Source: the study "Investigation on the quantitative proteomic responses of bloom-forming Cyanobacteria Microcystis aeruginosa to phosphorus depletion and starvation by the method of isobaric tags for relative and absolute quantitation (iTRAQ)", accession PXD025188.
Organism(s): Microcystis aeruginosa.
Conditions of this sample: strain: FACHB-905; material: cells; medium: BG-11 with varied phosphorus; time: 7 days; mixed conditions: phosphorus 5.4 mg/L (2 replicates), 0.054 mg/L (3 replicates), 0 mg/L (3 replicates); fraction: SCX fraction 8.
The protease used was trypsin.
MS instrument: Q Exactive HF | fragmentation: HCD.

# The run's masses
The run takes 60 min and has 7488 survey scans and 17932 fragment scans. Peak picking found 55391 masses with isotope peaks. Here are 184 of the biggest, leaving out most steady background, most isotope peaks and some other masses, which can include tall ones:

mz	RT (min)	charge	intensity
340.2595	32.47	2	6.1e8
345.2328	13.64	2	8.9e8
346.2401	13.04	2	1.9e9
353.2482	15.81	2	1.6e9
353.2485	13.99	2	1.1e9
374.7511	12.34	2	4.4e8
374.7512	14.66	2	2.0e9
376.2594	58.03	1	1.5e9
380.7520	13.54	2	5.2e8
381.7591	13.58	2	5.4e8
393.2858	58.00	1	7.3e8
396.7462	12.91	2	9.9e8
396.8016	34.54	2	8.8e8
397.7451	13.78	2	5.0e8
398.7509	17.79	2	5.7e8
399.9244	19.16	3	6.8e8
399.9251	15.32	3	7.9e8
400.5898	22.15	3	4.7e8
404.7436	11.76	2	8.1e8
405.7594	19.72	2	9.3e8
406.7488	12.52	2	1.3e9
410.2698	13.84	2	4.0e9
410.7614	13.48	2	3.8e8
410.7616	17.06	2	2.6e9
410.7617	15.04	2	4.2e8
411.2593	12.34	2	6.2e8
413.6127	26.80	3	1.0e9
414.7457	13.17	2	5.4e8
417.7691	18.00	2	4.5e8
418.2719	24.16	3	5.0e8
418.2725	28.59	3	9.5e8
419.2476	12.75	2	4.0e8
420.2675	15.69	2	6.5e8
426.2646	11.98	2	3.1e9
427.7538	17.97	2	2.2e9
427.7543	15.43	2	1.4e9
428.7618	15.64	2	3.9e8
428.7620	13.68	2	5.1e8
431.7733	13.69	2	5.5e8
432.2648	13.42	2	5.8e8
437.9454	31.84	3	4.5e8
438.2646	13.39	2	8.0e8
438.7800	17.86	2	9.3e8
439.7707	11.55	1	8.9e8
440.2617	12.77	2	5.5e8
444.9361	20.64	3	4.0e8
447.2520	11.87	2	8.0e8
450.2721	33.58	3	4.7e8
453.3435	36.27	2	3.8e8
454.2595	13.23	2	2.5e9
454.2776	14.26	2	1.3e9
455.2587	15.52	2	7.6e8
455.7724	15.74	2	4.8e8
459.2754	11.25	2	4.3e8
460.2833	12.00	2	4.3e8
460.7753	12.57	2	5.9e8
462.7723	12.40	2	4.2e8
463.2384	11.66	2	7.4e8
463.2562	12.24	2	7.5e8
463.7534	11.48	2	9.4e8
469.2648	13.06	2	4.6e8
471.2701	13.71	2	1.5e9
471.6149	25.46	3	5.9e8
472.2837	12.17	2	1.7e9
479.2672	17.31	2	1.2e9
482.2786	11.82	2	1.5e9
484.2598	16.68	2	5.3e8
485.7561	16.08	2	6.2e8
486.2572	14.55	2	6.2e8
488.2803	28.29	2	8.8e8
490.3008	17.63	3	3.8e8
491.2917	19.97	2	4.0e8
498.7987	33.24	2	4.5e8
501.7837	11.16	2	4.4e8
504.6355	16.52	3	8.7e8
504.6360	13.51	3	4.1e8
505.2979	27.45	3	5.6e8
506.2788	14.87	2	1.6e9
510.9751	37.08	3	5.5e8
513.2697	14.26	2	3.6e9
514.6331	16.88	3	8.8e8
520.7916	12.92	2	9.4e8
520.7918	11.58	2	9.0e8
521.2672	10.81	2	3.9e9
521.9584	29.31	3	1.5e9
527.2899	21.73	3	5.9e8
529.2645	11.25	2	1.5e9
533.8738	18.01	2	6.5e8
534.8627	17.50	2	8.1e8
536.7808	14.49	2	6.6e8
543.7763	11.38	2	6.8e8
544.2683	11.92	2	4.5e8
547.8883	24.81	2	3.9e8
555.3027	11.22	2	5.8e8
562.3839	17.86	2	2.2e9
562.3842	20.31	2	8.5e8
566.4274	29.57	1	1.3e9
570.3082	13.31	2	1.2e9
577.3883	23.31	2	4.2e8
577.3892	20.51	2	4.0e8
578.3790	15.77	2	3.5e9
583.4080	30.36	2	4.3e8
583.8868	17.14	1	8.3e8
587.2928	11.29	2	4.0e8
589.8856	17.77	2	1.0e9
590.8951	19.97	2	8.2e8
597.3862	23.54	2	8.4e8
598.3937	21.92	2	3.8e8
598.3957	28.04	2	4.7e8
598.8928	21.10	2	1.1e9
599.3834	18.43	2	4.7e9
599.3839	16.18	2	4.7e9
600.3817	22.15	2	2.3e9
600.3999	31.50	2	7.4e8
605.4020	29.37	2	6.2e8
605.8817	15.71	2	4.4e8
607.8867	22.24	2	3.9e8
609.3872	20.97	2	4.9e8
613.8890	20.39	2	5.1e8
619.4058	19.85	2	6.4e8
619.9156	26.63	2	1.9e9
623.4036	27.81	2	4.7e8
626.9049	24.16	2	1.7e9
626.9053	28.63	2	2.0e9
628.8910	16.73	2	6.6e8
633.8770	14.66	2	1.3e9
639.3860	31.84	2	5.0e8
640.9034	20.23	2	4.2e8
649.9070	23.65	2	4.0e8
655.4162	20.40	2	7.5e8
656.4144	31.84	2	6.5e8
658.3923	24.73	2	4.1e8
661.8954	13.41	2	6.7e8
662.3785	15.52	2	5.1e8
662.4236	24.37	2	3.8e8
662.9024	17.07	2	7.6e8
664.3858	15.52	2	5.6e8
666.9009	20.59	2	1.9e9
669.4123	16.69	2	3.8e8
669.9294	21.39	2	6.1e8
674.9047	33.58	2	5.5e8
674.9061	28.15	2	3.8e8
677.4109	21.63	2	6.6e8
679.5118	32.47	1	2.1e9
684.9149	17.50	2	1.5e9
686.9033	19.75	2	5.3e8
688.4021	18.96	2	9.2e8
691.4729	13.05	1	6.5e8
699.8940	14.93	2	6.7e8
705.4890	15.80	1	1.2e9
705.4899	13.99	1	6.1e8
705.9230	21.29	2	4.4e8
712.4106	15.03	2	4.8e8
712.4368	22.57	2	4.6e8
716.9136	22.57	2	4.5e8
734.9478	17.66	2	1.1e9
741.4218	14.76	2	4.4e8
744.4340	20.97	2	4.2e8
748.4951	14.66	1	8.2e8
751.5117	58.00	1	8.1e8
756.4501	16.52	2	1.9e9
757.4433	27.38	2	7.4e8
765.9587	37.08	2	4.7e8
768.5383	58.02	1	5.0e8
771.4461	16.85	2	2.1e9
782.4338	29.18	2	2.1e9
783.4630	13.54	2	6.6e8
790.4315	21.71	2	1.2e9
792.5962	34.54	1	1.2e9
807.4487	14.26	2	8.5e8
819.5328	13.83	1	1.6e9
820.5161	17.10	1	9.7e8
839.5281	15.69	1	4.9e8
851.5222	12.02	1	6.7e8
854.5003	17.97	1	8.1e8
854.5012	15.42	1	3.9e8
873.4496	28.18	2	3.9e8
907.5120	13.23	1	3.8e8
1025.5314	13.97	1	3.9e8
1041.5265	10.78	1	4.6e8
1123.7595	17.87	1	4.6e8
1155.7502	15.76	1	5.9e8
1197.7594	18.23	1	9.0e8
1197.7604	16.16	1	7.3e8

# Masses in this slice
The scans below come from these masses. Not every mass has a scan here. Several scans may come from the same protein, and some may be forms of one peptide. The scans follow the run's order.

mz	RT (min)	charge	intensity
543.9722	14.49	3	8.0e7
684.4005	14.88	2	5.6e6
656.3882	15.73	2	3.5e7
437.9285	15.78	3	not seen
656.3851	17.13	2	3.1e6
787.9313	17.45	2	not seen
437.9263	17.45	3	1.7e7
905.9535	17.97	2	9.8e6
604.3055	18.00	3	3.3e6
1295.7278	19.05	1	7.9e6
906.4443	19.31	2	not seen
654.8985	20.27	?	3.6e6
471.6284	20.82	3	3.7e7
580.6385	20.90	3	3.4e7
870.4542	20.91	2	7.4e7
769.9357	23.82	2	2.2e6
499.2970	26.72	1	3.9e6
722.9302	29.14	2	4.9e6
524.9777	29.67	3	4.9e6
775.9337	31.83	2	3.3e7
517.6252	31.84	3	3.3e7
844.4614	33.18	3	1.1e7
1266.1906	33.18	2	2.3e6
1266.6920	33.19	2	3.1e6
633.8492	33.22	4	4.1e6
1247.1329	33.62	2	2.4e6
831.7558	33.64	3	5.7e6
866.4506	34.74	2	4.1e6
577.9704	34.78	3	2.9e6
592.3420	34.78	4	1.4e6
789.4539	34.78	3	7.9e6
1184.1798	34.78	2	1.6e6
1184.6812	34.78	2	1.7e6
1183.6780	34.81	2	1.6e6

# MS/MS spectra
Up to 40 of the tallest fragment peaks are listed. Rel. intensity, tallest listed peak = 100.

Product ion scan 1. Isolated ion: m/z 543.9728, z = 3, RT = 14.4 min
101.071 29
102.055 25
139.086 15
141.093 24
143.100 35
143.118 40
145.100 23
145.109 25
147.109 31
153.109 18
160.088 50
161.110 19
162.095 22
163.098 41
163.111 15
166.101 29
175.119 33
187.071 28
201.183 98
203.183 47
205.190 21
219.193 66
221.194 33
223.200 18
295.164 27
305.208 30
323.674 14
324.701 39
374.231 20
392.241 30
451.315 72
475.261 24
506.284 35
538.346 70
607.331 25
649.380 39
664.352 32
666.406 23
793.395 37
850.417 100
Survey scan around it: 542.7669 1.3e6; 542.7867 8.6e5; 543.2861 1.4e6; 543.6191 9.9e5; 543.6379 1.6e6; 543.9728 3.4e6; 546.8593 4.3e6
Potential peptides:
1. (+304.21)-SNTGEGIQSK(+304.21) picked at isotope +1: confident
Peak identities:
* 850.417 = b6+
* 451.315 = y1+
* 538.346 = y2+
* 649.380 = y3-NH3+
* 324.701 = y3-H2O++
* 793.395 = b5+
* 506.284 = b2+
* 664.352 = b4+
* 392.241 = b1+
* 305.208 = tag ion
* 101.071 = Q immonium
* 102.055 = E immonium
* 607.331 = b3+
* 666.406 = y3+

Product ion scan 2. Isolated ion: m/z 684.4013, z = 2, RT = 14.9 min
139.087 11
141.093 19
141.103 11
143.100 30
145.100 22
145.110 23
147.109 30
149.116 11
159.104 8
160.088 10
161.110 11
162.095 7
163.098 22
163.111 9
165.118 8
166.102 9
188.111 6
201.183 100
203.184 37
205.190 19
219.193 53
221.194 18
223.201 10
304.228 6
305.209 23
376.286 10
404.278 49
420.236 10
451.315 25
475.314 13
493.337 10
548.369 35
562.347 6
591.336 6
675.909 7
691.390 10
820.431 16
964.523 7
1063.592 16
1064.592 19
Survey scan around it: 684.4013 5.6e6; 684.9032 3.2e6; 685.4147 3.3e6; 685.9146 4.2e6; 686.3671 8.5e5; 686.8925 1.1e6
Potential peptides:
1. (+304.21)-VASEEPK(+304.21): probable
Peak identities:
* 404.278 = b1+
* 548.369 = y2+
* 451.315 = y1+
* 305.209 = tag ion
* 820.431 = b5+
* 475.314 = b2+
* 691.390 = b4+
* 376.286 = a1+
* 964.523 = y6+
* 562.347 = b3+

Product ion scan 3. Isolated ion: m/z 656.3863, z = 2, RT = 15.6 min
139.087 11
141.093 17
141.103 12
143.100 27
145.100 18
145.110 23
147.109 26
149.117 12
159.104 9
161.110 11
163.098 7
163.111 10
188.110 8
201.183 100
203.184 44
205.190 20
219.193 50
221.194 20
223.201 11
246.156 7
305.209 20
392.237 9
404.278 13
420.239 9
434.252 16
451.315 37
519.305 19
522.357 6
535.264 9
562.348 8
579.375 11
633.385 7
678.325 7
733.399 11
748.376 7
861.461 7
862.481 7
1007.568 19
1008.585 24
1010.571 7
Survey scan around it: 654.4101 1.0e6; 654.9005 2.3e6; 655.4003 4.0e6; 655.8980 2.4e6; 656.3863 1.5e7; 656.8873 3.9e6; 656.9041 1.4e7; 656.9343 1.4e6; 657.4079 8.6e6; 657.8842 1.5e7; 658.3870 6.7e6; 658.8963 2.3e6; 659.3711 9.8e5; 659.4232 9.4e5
Potential peptides:
1. (+304.21)-DDAAAIK(+304.21): probable
Peak identities:
* 451.315 = y1+
* 305.209 = tag ion
* 420.239 = b1+
* 535.264 = b2+
* 748.376 = b5+
* 861.461 = b6+

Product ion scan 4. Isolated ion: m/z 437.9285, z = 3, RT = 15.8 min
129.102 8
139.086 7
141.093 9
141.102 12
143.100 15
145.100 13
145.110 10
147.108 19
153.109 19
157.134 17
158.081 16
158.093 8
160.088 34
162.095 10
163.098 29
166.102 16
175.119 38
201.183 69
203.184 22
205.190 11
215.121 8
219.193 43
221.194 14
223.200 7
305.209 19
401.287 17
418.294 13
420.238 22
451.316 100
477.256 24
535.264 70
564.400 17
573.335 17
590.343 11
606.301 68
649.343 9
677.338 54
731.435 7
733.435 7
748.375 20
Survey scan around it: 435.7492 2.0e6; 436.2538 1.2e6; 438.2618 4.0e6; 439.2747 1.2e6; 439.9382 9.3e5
The same neutral mass as scan 3, at another charge and at about the same time. Recurring here: that scan's b1+, b2+, b5+ and y1+.
Potential peptides:
1. (+304.21)-DDAAAIK(+304.21): confident
Peak identities:
* 451.316 = y1+
* 535.264 = b2+
* 606.301 = b3+
* 677.338 = b4+
* 420.238 = b1+
* 748.375 = b5+
* 305.209 = tag ion
* 564.400 = y2+
* 649.343 = a4+

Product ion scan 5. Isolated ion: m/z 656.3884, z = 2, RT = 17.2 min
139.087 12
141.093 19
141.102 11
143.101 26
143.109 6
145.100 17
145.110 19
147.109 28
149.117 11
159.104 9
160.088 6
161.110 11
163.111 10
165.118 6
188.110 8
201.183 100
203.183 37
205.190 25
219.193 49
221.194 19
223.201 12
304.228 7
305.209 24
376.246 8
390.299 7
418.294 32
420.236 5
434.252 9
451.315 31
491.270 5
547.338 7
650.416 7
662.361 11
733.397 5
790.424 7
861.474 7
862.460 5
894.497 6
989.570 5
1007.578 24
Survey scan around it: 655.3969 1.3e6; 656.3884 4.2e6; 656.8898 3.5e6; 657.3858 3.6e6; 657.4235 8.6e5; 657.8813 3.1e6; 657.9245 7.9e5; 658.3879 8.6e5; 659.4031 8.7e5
Potential peptides:
1. (+304.21)-LEDAGAK(+304.21): confident
Peak identities:
* 418.294 = b1+
* 451.315 = y1+
* 305.209 = tag ion
* 662.361 = b3+
* 390.299 = a1+
* 547.338 = b2+
* 861.474 = b6+
* 790.424 = b5+
* 650.416 = y4+
* 894.497 = y6+
* 733.397 = b4+

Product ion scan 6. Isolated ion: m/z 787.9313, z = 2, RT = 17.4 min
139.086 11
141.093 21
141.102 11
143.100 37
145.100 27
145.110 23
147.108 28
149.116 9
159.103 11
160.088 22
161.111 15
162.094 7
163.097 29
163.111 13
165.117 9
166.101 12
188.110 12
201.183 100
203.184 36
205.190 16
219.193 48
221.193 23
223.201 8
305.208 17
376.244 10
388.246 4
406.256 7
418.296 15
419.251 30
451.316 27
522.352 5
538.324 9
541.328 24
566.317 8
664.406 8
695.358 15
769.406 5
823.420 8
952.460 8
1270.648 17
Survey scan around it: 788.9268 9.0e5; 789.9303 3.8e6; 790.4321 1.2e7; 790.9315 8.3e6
Potential peptides:
1. (+304.21)-NFEQETAK(+304.21): probable
Peak identities:
* 419.251 = b1+
* 451.316 = y1+
* 305.208 = tag ion
* 695.358 = b3+
* 538.324 = a2+
* 952.460 = b5+
* 823.420 = b4+
* 566.317 = b2+
* 522.352 = y2+

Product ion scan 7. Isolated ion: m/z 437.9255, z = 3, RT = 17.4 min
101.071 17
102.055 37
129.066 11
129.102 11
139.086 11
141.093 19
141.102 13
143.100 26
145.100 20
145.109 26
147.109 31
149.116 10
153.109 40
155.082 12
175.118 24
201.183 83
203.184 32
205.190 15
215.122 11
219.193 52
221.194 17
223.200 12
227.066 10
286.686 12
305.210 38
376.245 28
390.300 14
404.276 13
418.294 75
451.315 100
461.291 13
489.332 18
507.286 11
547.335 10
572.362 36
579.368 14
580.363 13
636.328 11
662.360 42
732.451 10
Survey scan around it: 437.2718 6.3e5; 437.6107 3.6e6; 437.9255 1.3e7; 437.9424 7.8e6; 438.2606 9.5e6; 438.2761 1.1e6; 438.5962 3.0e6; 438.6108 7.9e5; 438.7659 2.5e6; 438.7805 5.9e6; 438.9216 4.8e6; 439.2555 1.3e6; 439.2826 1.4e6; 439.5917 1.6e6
Same neutral mass as scan 5, at another charge and at about the same time. Shared peaks include scan 5's b1+, b2+, b3+ and y1+.
Potential peptides:
1. (+304.21)-LEDAGAK(+304.21): probable
Peak identities:
* 451.315 = y1+
* 418.294 = b1+
* 662.360 = b3+
* 305.210 = tag ion
* 102.055 = E immonium
* 579.368 = y3+
* 390.300 = a1+
* 547.335 = b2+

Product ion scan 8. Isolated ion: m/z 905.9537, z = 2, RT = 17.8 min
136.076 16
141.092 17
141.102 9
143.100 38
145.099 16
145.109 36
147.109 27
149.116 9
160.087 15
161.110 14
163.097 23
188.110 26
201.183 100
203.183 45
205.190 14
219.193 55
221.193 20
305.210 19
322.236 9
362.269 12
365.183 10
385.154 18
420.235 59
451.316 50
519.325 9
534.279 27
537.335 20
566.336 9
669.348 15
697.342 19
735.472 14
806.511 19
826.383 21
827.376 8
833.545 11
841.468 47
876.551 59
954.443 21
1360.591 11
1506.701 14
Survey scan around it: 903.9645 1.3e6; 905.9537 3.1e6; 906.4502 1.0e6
Potential peptides:
1. (+304.21)-DNYEQYQDK(+304.21): probable
Peak identities:
* 420.235 = b1+
* 451.316 = y1+
* 534.279 = b2+
* 954.443 = b5+
* 826.383 = b4+
* 305.210 = tag ion
* 697.342 = b3+
* 136.076 = Y immonium
* 669.348 = a3+
* 1360.591 = b8+
* 566.336 = y2+

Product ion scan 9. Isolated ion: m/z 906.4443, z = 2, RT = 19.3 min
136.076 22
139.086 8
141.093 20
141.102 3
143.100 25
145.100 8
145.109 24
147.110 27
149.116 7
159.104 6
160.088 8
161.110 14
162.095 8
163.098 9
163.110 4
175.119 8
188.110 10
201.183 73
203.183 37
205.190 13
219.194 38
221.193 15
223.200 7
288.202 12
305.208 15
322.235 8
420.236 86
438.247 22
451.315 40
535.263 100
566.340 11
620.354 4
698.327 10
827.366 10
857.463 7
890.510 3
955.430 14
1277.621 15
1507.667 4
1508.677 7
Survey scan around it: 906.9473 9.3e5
Relative to scan 8, this peptide measures about 0.98 Da heavier. Recurring here: that scan's b1+, y1+ and y2+. Shifted by that mass: that scan's b2+ to 535.263, b3+ to 698.327, b4+ to 827.366, b5+ to 955.430.
Potential peptides:
1. (+304.21)-DN(+0.98)YEQYQDK(+304.21): confident
Peak identities:
* 535.263 = b2+
* 420.236 = b1+
* 451.315 = y1+
* 136.076 = Y immonium
* 1277.621 = y7+
* 305.208 = tag ion
* 955.430 = b5+
* 566.340 = y2+
* 827.366 = b4+
* 698.327 = b3+
* 857.463 = y4+

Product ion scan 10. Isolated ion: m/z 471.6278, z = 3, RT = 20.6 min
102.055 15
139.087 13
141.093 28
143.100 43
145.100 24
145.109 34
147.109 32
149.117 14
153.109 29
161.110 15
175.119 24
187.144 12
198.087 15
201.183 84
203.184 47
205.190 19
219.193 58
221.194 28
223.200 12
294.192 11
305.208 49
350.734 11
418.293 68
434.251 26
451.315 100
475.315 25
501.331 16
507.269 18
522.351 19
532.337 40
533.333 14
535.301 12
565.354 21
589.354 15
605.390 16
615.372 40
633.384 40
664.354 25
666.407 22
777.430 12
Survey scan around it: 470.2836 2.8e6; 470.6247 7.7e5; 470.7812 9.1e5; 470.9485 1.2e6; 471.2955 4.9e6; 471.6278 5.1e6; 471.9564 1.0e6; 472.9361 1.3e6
Potential peptides:
1. (+304.21)-LGGTITNK(+304.21) picked at isotope +1: confident
Peak identities:
* 451.315 = y1+
* 418.293 = b1+
* 305.208 = tag ion
* 633.384 = b4+
* 615.372 = b4-H2O+
* 532.337 = b3+
* 475.315 = b2+
* 666.407 = y3+
* 565.354 = y2+
* 605.390 = a4+

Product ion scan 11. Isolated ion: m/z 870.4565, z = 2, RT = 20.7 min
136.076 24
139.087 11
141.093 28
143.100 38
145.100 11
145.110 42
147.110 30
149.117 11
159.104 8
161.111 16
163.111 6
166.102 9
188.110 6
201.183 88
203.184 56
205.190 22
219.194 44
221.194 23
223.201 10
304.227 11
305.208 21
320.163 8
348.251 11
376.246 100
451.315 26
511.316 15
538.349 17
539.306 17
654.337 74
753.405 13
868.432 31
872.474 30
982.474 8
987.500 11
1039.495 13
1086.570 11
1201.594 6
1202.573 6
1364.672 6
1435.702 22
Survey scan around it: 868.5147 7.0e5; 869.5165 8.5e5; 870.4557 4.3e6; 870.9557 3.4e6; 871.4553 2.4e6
Potential peptides:
1. (+304.21)-AYDVDGGGYSK(+304.21): confident
Peak identities:
* 376.246 = b1+
* 654.337 = b3+
* 868.432 = b5+
* 872.474 = y6+
* 451.315 = y1+
* 136.076 = Y immonium
* 539.306 = b2+
* 538.349 = y2+
* 511.316 = a2+
* 1039.495 = b8+
* 753.405 = b4+
* 1086.570 = y8+
* 348.251 = a1+
* 987.500 = y7+
* 982.474 = b7+
* 1201.594 = y9+

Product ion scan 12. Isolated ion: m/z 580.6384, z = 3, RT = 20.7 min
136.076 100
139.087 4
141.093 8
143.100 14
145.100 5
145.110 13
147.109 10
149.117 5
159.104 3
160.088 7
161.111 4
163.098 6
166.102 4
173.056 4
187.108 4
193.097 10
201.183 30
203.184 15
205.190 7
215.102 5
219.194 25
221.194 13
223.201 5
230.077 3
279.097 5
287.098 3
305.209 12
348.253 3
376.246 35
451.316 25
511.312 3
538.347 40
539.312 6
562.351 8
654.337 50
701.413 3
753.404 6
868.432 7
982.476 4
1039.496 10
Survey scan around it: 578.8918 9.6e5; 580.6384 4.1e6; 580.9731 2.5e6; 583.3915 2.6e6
Same neutral mass as scan 11, at another charge and at about the same time. Recurring here: scan 11's b2+, b3+, b4+, b5+, b7+, b8+, y1+ and y2+.
Potential peptides:
1. (+304.21)-AYDVDGGGYSK(+304.21): confident
Peak identities:
* 136.076 = Y immonium
* 654.337 = b3+
* 538.347 = y2+
* 376.246 = b1+
* 451.316 = y1+
* 305.209 = tag ion
* 1039.496 = b8+
* 868.432 = b5+
* 539.312 = b2+
* 753.404 = b4+
* 215.102 = int DV
* 279.097 = int YD
* 982.476 = b7+
* 173.056 = int DG
* 187.108 = int DV-CO
* 348.253 = a1+
* 701.413 = y3+
* 511.312 = a2+
* 230.077 = int DGG
* 287.098 = int DGGG

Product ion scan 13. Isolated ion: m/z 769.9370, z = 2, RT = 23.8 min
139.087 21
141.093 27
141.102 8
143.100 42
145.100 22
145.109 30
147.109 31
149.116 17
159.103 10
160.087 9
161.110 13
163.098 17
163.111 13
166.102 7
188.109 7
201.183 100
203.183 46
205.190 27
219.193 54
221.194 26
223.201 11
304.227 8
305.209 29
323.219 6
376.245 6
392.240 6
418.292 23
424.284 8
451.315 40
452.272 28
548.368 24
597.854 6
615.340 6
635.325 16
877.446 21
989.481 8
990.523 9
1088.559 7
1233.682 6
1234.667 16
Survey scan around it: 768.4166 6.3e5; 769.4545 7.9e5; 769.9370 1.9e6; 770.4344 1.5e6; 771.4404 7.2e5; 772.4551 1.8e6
Potential peptides:
1. (+304.21)-FYSTGEVK(+304.21): probable
Peak identities:
* 451.315 = y1+
* 305.209 = tag ion
* 424.284 = a1+
* 989.481 = b6+
* 615.340 = b2+

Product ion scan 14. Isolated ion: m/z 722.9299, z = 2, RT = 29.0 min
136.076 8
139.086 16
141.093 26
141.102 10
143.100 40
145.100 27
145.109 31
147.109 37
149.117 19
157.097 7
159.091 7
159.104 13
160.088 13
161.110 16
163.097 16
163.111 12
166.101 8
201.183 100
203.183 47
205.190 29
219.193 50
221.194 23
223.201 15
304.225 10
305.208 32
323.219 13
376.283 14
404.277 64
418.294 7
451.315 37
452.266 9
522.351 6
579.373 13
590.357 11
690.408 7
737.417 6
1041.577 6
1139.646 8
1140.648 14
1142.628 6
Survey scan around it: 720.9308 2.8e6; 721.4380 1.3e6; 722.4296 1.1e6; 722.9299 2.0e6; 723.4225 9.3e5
Potential peptides:
1. (+304.21)-VWFQGAK(+304.21) picked at isotope +1: probable
Peak identities:
* 404.277 = b1+
* 451.315 = y1+
* 305.208 = tag ion
* 376.283 = a1+
* 579.373 = y3+
* 590.357 = b2+
* 690.408 = y4-NH3+
* 159.091 = W immonium
* 737.417 = b3+
* 522.351 = y2+

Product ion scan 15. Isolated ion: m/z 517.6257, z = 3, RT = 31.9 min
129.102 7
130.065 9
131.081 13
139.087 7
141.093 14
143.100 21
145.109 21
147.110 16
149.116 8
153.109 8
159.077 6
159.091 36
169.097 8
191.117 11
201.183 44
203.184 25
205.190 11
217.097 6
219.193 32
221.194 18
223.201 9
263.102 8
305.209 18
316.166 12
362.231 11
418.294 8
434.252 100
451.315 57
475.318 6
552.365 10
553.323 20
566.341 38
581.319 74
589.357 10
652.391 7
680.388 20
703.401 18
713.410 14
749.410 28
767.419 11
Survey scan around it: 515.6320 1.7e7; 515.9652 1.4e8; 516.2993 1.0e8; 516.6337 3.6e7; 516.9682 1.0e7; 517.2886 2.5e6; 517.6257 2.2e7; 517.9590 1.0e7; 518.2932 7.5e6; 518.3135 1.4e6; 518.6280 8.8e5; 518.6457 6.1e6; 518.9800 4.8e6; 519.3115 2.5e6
Potential peptides:
1. (+304.21)-EFVSAFDK(+304.21): confident
Peak identities:
* 434.252 = b1+
* 581.319 = b2+
* 451.315 = y1+
* 566.341 = y2+
* 749.410 = b4-H2O+
* 680.388 = b3+
* 553.323 = a2+
* 305.209 = tag ion
* 713.410 = y3+
* 131.081 = int SA-CO
* 767.419 = b4+
* 263.102 = int FD
* 652.391 = a3+
* 159.077 = int SA

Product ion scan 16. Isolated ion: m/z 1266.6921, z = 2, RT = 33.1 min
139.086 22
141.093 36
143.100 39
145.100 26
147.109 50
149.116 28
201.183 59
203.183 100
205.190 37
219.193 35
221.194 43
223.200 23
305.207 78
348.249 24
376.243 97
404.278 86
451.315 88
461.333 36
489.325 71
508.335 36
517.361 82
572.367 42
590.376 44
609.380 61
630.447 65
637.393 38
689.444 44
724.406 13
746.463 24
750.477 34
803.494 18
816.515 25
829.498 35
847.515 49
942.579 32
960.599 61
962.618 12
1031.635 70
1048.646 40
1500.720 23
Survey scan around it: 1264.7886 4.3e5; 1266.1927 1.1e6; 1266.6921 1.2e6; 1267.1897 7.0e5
Potential peptides:
1. (+304.21)-ALTVGTIAPNFTTTDDTGK(+304.21) picked at isotope +1: confident
Peak identities:
* 376.243 = b1+
* 451.315 = y1+
* 489.325 = b2+
* 1031.635 = b8+
* 960.599 = b7+
* 609.380 = y3+
* 847.515 = b6+
* 590.376 = b3+
* 689.444 = b4+
* 572.367 = b3-H2O+
* 461.333 = a2+
* 508.335 = y2+
* 829.498 = b6-H2O+
* 942.579 = b7-H2O+
* 348.249 = a1+
* 746.463 = b5+
* 1500.720 = y11+
* 724.406 = y4+

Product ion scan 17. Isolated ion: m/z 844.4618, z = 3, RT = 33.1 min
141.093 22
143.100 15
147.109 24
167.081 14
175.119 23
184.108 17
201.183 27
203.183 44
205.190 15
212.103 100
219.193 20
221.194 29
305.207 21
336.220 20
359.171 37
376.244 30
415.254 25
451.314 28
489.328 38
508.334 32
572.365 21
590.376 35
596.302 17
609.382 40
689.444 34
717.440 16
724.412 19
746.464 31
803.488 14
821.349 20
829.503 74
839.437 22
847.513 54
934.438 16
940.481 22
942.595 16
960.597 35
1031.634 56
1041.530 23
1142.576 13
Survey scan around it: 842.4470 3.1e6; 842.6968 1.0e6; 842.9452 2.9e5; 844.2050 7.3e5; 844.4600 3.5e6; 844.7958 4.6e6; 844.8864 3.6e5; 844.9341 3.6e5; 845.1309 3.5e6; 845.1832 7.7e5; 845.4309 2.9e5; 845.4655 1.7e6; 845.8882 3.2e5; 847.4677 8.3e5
Potential peptides:
1. (+304.21)-ALTVGTIAPNFTTTDDTGK(+304.21): confident
Peak identities:
* 212.103 = int PN
* 829.503 = b6-H2O+
* 1031.634 = b8+
* 847.513 = b6+
* 609.382 = y3+
* 489.328 = b2+
* 359.171 = int PNF
* 960.597 = b7+
* 590.376 = b3+
* 689.444 = b4+
* 508.334 = y2+
* 746.464 = b5+
* 376.244 = b1+
* 451.314 = y1+
* 1041.530 = y7+
* 839.437 = y5+
* 940.481 = y6+
* 305.207 = tag ion
* 572.365 = b3-H2O+
* 724.412 = y4+
* 184.108 = int PN-CO
* 942.595 = b7-H2O+
* 1142.576 = y8+

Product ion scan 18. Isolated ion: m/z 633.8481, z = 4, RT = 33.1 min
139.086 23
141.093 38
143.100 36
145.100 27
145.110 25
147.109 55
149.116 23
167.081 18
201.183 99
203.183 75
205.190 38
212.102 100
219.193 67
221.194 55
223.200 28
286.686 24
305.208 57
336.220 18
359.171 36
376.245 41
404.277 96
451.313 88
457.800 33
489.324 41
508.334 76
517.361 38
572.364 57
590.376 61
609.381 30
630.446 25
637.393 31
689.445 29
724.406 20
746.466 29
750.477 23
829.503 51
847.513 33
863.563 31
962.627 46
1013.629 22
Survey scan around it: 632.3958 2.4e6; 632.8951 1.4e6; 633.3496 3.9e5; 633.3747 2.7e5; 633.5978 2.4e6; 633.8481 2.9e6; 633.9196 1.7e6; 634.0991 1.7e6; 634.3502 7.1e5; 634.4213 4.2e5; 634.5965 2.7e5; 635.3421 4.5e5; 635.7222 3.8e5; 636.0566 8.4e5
Potential peptides:
1. (+304.21)-ALTVGTIAPNFTTTDDTGK(+304.21) picked at isotope +1: probable
2. (+304.21)-ALTVGTIAPN(+0.98)FTTTDDTGK(+304.21): unlikely
A deamidated peptide is hard to tell from a heavier isotope of the unmodified one.
Peak identities for the first candidate:
* 451.313 = y1+
* 508.334 = y2+
* 590.376 = b3+
* 572.364 = b3-H2O+
* 305.208 = tag ion
* 829.503 = b6-H2O+
* 376.245 = b1+
* 489.324 = b2+
* 359.171 = int PNF
* 847.513 = b6+
* 609.381 = y3+
* 689.445 = b4+
* 746.466 = b5+
* 1013.629 = b8-H2O+
* 724.406 = y4+

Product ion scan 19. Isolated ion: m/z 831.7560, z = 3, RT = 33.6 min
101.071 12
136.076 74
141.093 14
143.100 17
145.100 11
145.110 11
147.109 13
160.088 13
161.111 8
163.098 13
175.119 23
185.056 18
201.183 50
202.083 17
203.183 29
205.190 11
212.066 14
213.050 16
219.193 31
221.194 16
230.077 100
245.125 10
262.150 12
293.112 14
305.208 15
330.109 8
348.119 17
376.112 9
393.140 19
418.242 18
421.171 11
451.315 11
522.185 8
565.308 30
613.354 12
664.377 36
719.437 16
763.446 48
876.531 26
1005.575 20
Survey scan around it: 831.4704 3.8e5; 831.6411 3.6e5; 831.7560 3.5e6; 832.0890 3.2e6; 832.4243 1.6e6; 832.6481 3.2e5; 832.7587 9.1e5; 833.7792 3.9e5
Potential peptides:
1. DNYEQYQDK(+304.21)EIVVFGVSR: confident
Peak identities:
* 230.077 = b2+
* 136.076 = Y immonium
* 763.446 = y7+
* 664.377 = y6+
* 565.308 = y5+
* 876.531 = y8+
* 175.119 = y1+
* 1005.575 = y9+
* 393.140 = b3+
* 418.242 = y4+
* 202.083 = a2+
* 719.437 = y10++
* 213.050 = b2-NH3+
* 293.112 = int YE
* 212.066 = b2-H2O+
* 101.071 = Q immonium
* 262.150 = y2+
* 421.171 = int YEQ
* 245.125 = y2-NH3+
* 376.112 = b3-NH3+
* 522.185 = b4+

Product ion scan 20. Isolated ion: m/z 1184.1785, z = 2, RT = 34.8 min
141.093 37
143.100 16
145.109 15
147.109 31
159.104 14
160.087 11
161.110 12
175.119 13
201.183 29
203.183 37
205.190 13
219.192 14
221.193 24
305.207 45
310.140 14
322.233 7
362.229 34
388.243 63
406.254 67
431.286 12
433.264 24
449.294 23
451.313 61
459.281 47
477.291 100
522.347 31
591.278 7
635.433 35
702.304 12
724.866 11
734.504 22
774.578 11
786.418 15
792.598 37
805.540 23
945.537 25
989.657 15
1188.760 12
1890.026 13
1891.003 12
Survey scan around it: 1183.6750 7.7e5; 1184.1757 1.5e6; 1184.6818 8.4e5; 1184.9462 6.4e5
Potential peptides:
1. (+304.21)-TAPPDTYQAQALAVLAK(+304.21) picked at isotope +1: confident
Peak identities:
* 477.291 = b2+
* 406.254 = b1+
* 451.313 = y1+
* 459.281 = b2-H2O+
* 635.433 = y3+
* 522.347 = y2+
* 945.537 = y15++
* 805.540 = y5+
* 449.294 = a2+
* 734.504 = y4+
* 989.657 = y7+
* 786.418 = b5+
* 1890.026 = y15+
* 702.304 = int PPDTYQ
* 1188.760 = y9+

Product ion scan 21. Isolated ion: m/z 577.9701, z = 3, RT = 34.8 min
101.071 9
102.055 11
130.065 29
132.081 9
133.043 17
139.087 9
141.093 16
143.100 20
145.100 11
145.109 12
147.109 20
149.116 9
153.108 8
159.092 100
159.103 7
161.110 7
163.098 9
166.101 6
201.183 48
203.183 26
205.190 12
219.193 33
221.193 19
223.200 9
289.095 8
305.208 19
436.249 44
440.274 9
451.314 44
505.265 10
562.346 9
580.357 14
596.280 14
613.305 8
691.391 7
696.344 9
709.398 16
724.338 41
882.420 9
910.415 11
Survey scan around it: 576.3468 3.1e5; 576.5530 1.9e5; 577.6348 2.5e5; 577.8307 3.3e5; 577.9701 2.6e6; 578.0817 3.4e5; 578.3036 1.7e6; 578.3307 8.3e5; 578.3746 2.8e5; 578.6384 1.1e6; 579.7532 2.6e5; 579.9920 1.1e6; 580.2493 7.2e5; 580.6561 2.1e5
Potential peptides:
1. (+304.21)-MC(+57.02)QWLEEK(+304.21): confident
Peak identities:
* 159.092 = W immonium
* 451.314 = y1+
* 436.249 = b1+
* 724.338 = b3+
* 305.208 = tag ion
* 133.043 = C(cam) immonium
* 709.398 = y3+
* 596.280 = b2+
* 580.357 = y2+
* 102.055 = E immonium
* 910.415 = b4+
* 562.346 = y2-H2O+
* 101.071 = Q immonium
* 882.420 = a4+
* 696.344 = a3+
* 289.095 = int C(+57.02)Q
* 691.391 = y3-H2O+

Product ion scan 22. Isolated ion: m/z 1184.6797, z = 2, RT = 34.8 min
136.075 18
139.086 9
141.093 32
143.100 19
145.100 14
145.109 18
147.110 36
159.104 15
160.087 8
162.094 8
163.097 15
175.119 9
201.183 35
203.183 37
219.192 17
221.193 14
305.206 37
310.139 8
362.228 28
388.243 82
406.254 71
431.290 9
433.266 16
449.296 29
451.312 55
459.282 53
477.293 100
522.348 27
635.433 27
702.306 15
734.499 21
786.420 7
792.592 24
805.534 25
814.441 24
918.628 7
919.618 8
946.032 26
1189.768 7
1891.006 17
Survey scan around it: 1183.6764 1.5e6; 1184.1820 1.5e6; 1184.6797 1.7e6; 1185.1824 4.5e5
Potential peptides:
1. (+304.21)-TAPPDTYQAQALAVLAK(+304.21) picked at isotope +2: probable
Peak identities:
* 477.293 = b2+
* 406.254 = b1+
* 451.312 = y1+
* 459.282 = b2-H2O+
* 305.206 = tag ion
* 449.296 = a2+
* 635.433 = y3+
* 522.348 = y2+
* 805.534 = y5+
* 734.499 = y4+
* 136.075 = Y immonium
* 702.306 = int PPDTYQ
* 310.139 = int PPD
* 786.420 = b5+

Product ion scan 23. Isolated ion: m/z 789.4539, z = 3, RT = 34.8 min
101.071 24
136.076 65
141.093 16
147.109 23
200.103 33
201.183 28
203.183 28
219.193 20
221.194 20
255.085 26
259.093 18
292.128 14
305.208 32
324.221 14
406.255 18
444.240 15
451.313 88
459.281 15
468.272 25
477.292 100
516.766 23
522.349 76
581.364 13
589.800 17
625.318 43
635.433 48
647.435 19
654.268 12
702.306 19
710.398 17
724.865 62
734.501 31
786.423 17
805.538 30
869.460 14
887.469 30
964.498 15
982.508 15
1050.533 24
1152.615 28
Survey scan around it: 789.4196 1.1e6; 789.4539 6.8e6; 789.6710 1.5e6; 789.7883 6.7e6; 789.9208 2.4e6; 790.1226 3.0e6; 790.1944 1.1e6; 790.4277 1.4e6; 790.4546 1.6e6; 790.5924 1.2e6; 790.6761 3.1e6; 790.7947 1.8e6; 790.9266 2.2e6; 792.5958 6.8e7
Potential peptides:
1. (+304.21)-TAPPDTYQAQALAVLAK(+304.21): confident
Peak identities:
* 477.292 = b2+
* 451.313 = y1+
* 522.349 = y2+
* 136.076 = Y immonium
* 635.433 = y3+
* 200.103 = int QA
* 305.208 = tag ion
* 734.501 = y4+
* 887.469 = b6+
* 805.538 = y5+
* 101.071 = Q immonium
* 1050.533 = b7+
* 702.306 = int PPDTYQ
* 406.255 = b1+
* 786.423 = b5+
* 459.281 = b2-H2O+
* 292.128 = int YQ
* 869.460 = b6-H2O+

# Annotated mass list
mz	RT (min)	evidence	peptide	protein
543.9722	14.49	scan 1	(+304.21)-SNTGEGIQSK(+304.21) picked at isotope +1	Periplasmic binding protein (B0JLP7)
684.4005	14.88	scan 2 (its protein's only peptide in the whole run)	(+304.21)-VASEEPK(+304.21)	ABC-transporter ATP-binding protein (B0JH77) (rests on one peptide)
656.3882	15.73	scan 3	(+304.21)-DDAAAIK(+304.21)	rplL
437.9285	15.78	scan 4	(+304.21)-DDAAAIK(+304.21)	rplL
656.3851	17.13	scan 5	(+304.21)-LEDAGAK(+304.21)	rplL
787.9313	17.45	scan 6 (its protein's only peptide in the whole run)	(+304.21)-NFEQETAK(+304.21)	pxcA (rests on one peptide)
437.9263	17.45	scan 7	(+304.21)-LEDAGAK(+304.21)	rplL
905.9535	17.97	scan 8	(+304.21)-DNYEQYQDK(+304.21)	thioredoxin-dependent peroxiredoxin (B0JK61)
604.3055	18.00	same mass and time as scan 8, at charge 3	(+304.21)-DNYEQYQDK(+304.21)	thioredoxin-dependent peroxiredoxin (B0JK61)
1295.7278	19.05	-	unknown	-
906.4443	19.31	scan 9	(+304.21)-DN(+0.98)YEQYQDK(+304.21)	thioredoxin-dependent peroxiredoxin (B0JK61)
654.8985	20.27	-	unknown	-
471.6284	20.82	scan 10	(+304.21)-LGGTITNK(+304.21) picked at isotope +1	Periplasmic binding protein (B0JLP7)
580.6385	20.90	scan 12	(+304.21)-AYDVDGGGYSK(+304.21)	thioredoxin-dependent peroxiredoxin (B0JK61)
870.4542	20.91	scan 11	(+304.21)-AYDVDGGGYSK(+304.21)	thioredoxin-dependent peroxiredoxin (B0JK61)
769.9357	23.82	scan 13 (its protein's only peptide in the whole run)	(+304.21)-FYSTGEVK(+304.21)	Putative peptidase (B0JXE4) (rests on one peptide)
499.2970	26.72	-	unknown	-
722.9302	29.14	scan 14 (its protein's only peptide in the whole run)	(+304.21)-VWFQGAK(+304.21) picked at isotope +1	natA (rests on one peptide)
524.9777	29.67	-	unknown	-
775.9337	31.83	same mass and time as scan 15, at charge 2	(+304.21)-EFVSAFDK(+304.21)	Periplasmic binding protein (B0JLP7)
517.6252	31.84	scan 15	(+304.21)-EFVSAFDK(+304.21)	Periplasmic binding protein (B0JLP7)
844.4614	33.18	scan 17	(+304.21)-ALTVGTIAPNFTTTDDTGK(+304.21)	thioredoxin-dependent peroxiredoxin (B0JK61)
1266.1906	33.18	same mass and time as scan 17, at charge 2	(+304.21)-ALTVGTIAPNFTTTDDTGK(+304.21)	thioredoxin-dependent peroxiredoxin (B0JK61)
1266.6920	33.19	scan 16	(+304.21)-ALTVGTIAPNFTTTDDTGK(+304.21) picked at isotope +1	thioredoxin-dependent peroxiredoxin (B0JK61)
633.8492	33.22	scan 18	(+304.21)-ALTVGTIAPNFTTTDDTGK(+304.21) picked at isotope +1	thioredoxin-dependent peroxiredoxin (B0JK61)
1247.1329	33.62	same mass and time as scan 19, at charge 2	DNYEQYQDK(+304.21)EIVVFGVSR	thioredoxin-dependent peroxiredoxin (B0JK61)
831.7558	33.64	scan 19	DNYEQYQDK(+304.21)EIVVFGVSR	thioredoxin-dependent peroxiredoxin (B0JK61)
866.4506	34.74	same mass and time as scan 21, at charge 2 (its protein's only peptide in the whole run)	(+304.21)-MC(+57.02)QWLEEK(+304.21)	Dipeptide epimerase (B0JXF9) (rests on one peptide)
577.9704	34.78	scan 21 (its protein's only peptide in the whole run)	(+304.21)-MC(+57.02)QWLEEK(+304.21)	Dipeptide epimerase (B0JXF9) (rests on one peptide)
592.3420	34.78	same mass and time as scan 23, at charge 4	(+304.21)-TAPPDTYQAQALAVLAK(+304.21)	Periplasmic binding protein (B0JLP7)
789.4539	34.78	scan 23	(+304.21)-TAPPDTYQAQALAVLAK(+304.21)	Periplasmic binding protein (B0JLP7)
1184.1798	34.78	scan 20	(+304.21)-TAPPDTYQAQALAVLAK(+304.21) picked at isotope +1	Periplasmic binding protein (B0JLP7)
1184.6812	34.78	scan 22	(+304.21)-TAPPDTYQAQALAVLAK(+304.21) picked at isotope +2	Periplasmic binding protein (B0JLP7)
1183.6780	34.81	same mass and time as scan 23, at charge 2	(+304.21)-TAPPDTYQAQALAVLAK(+304.21)	Periplasmic binding protein (B0JLP7)

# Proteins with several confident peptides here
- Scans 1, 10, 15, 20, 22 and 23: 4 peptides of Periplasmic binding protein (MAE_32490, B0JLP7). These scans cover residues 168-184, 207-222 and 355-364 of its 434 residues.
- Scans 3, 4, 5 and 7: 2 peptides of Large ribosomal subunit protein bL12 (rplL, B3DFA3). These scans cover residues 111-117 and 120-126 of its 130 residues.
- Scans 8, 9, 11, 12, 16, 17, 18 and 19: 4 peptides of thioredoxin-dependent peroxiredoxin (MAE_60930, B0JK61). These scans cover residues 2-20, 54-71 and 101-111 of its 144 residues.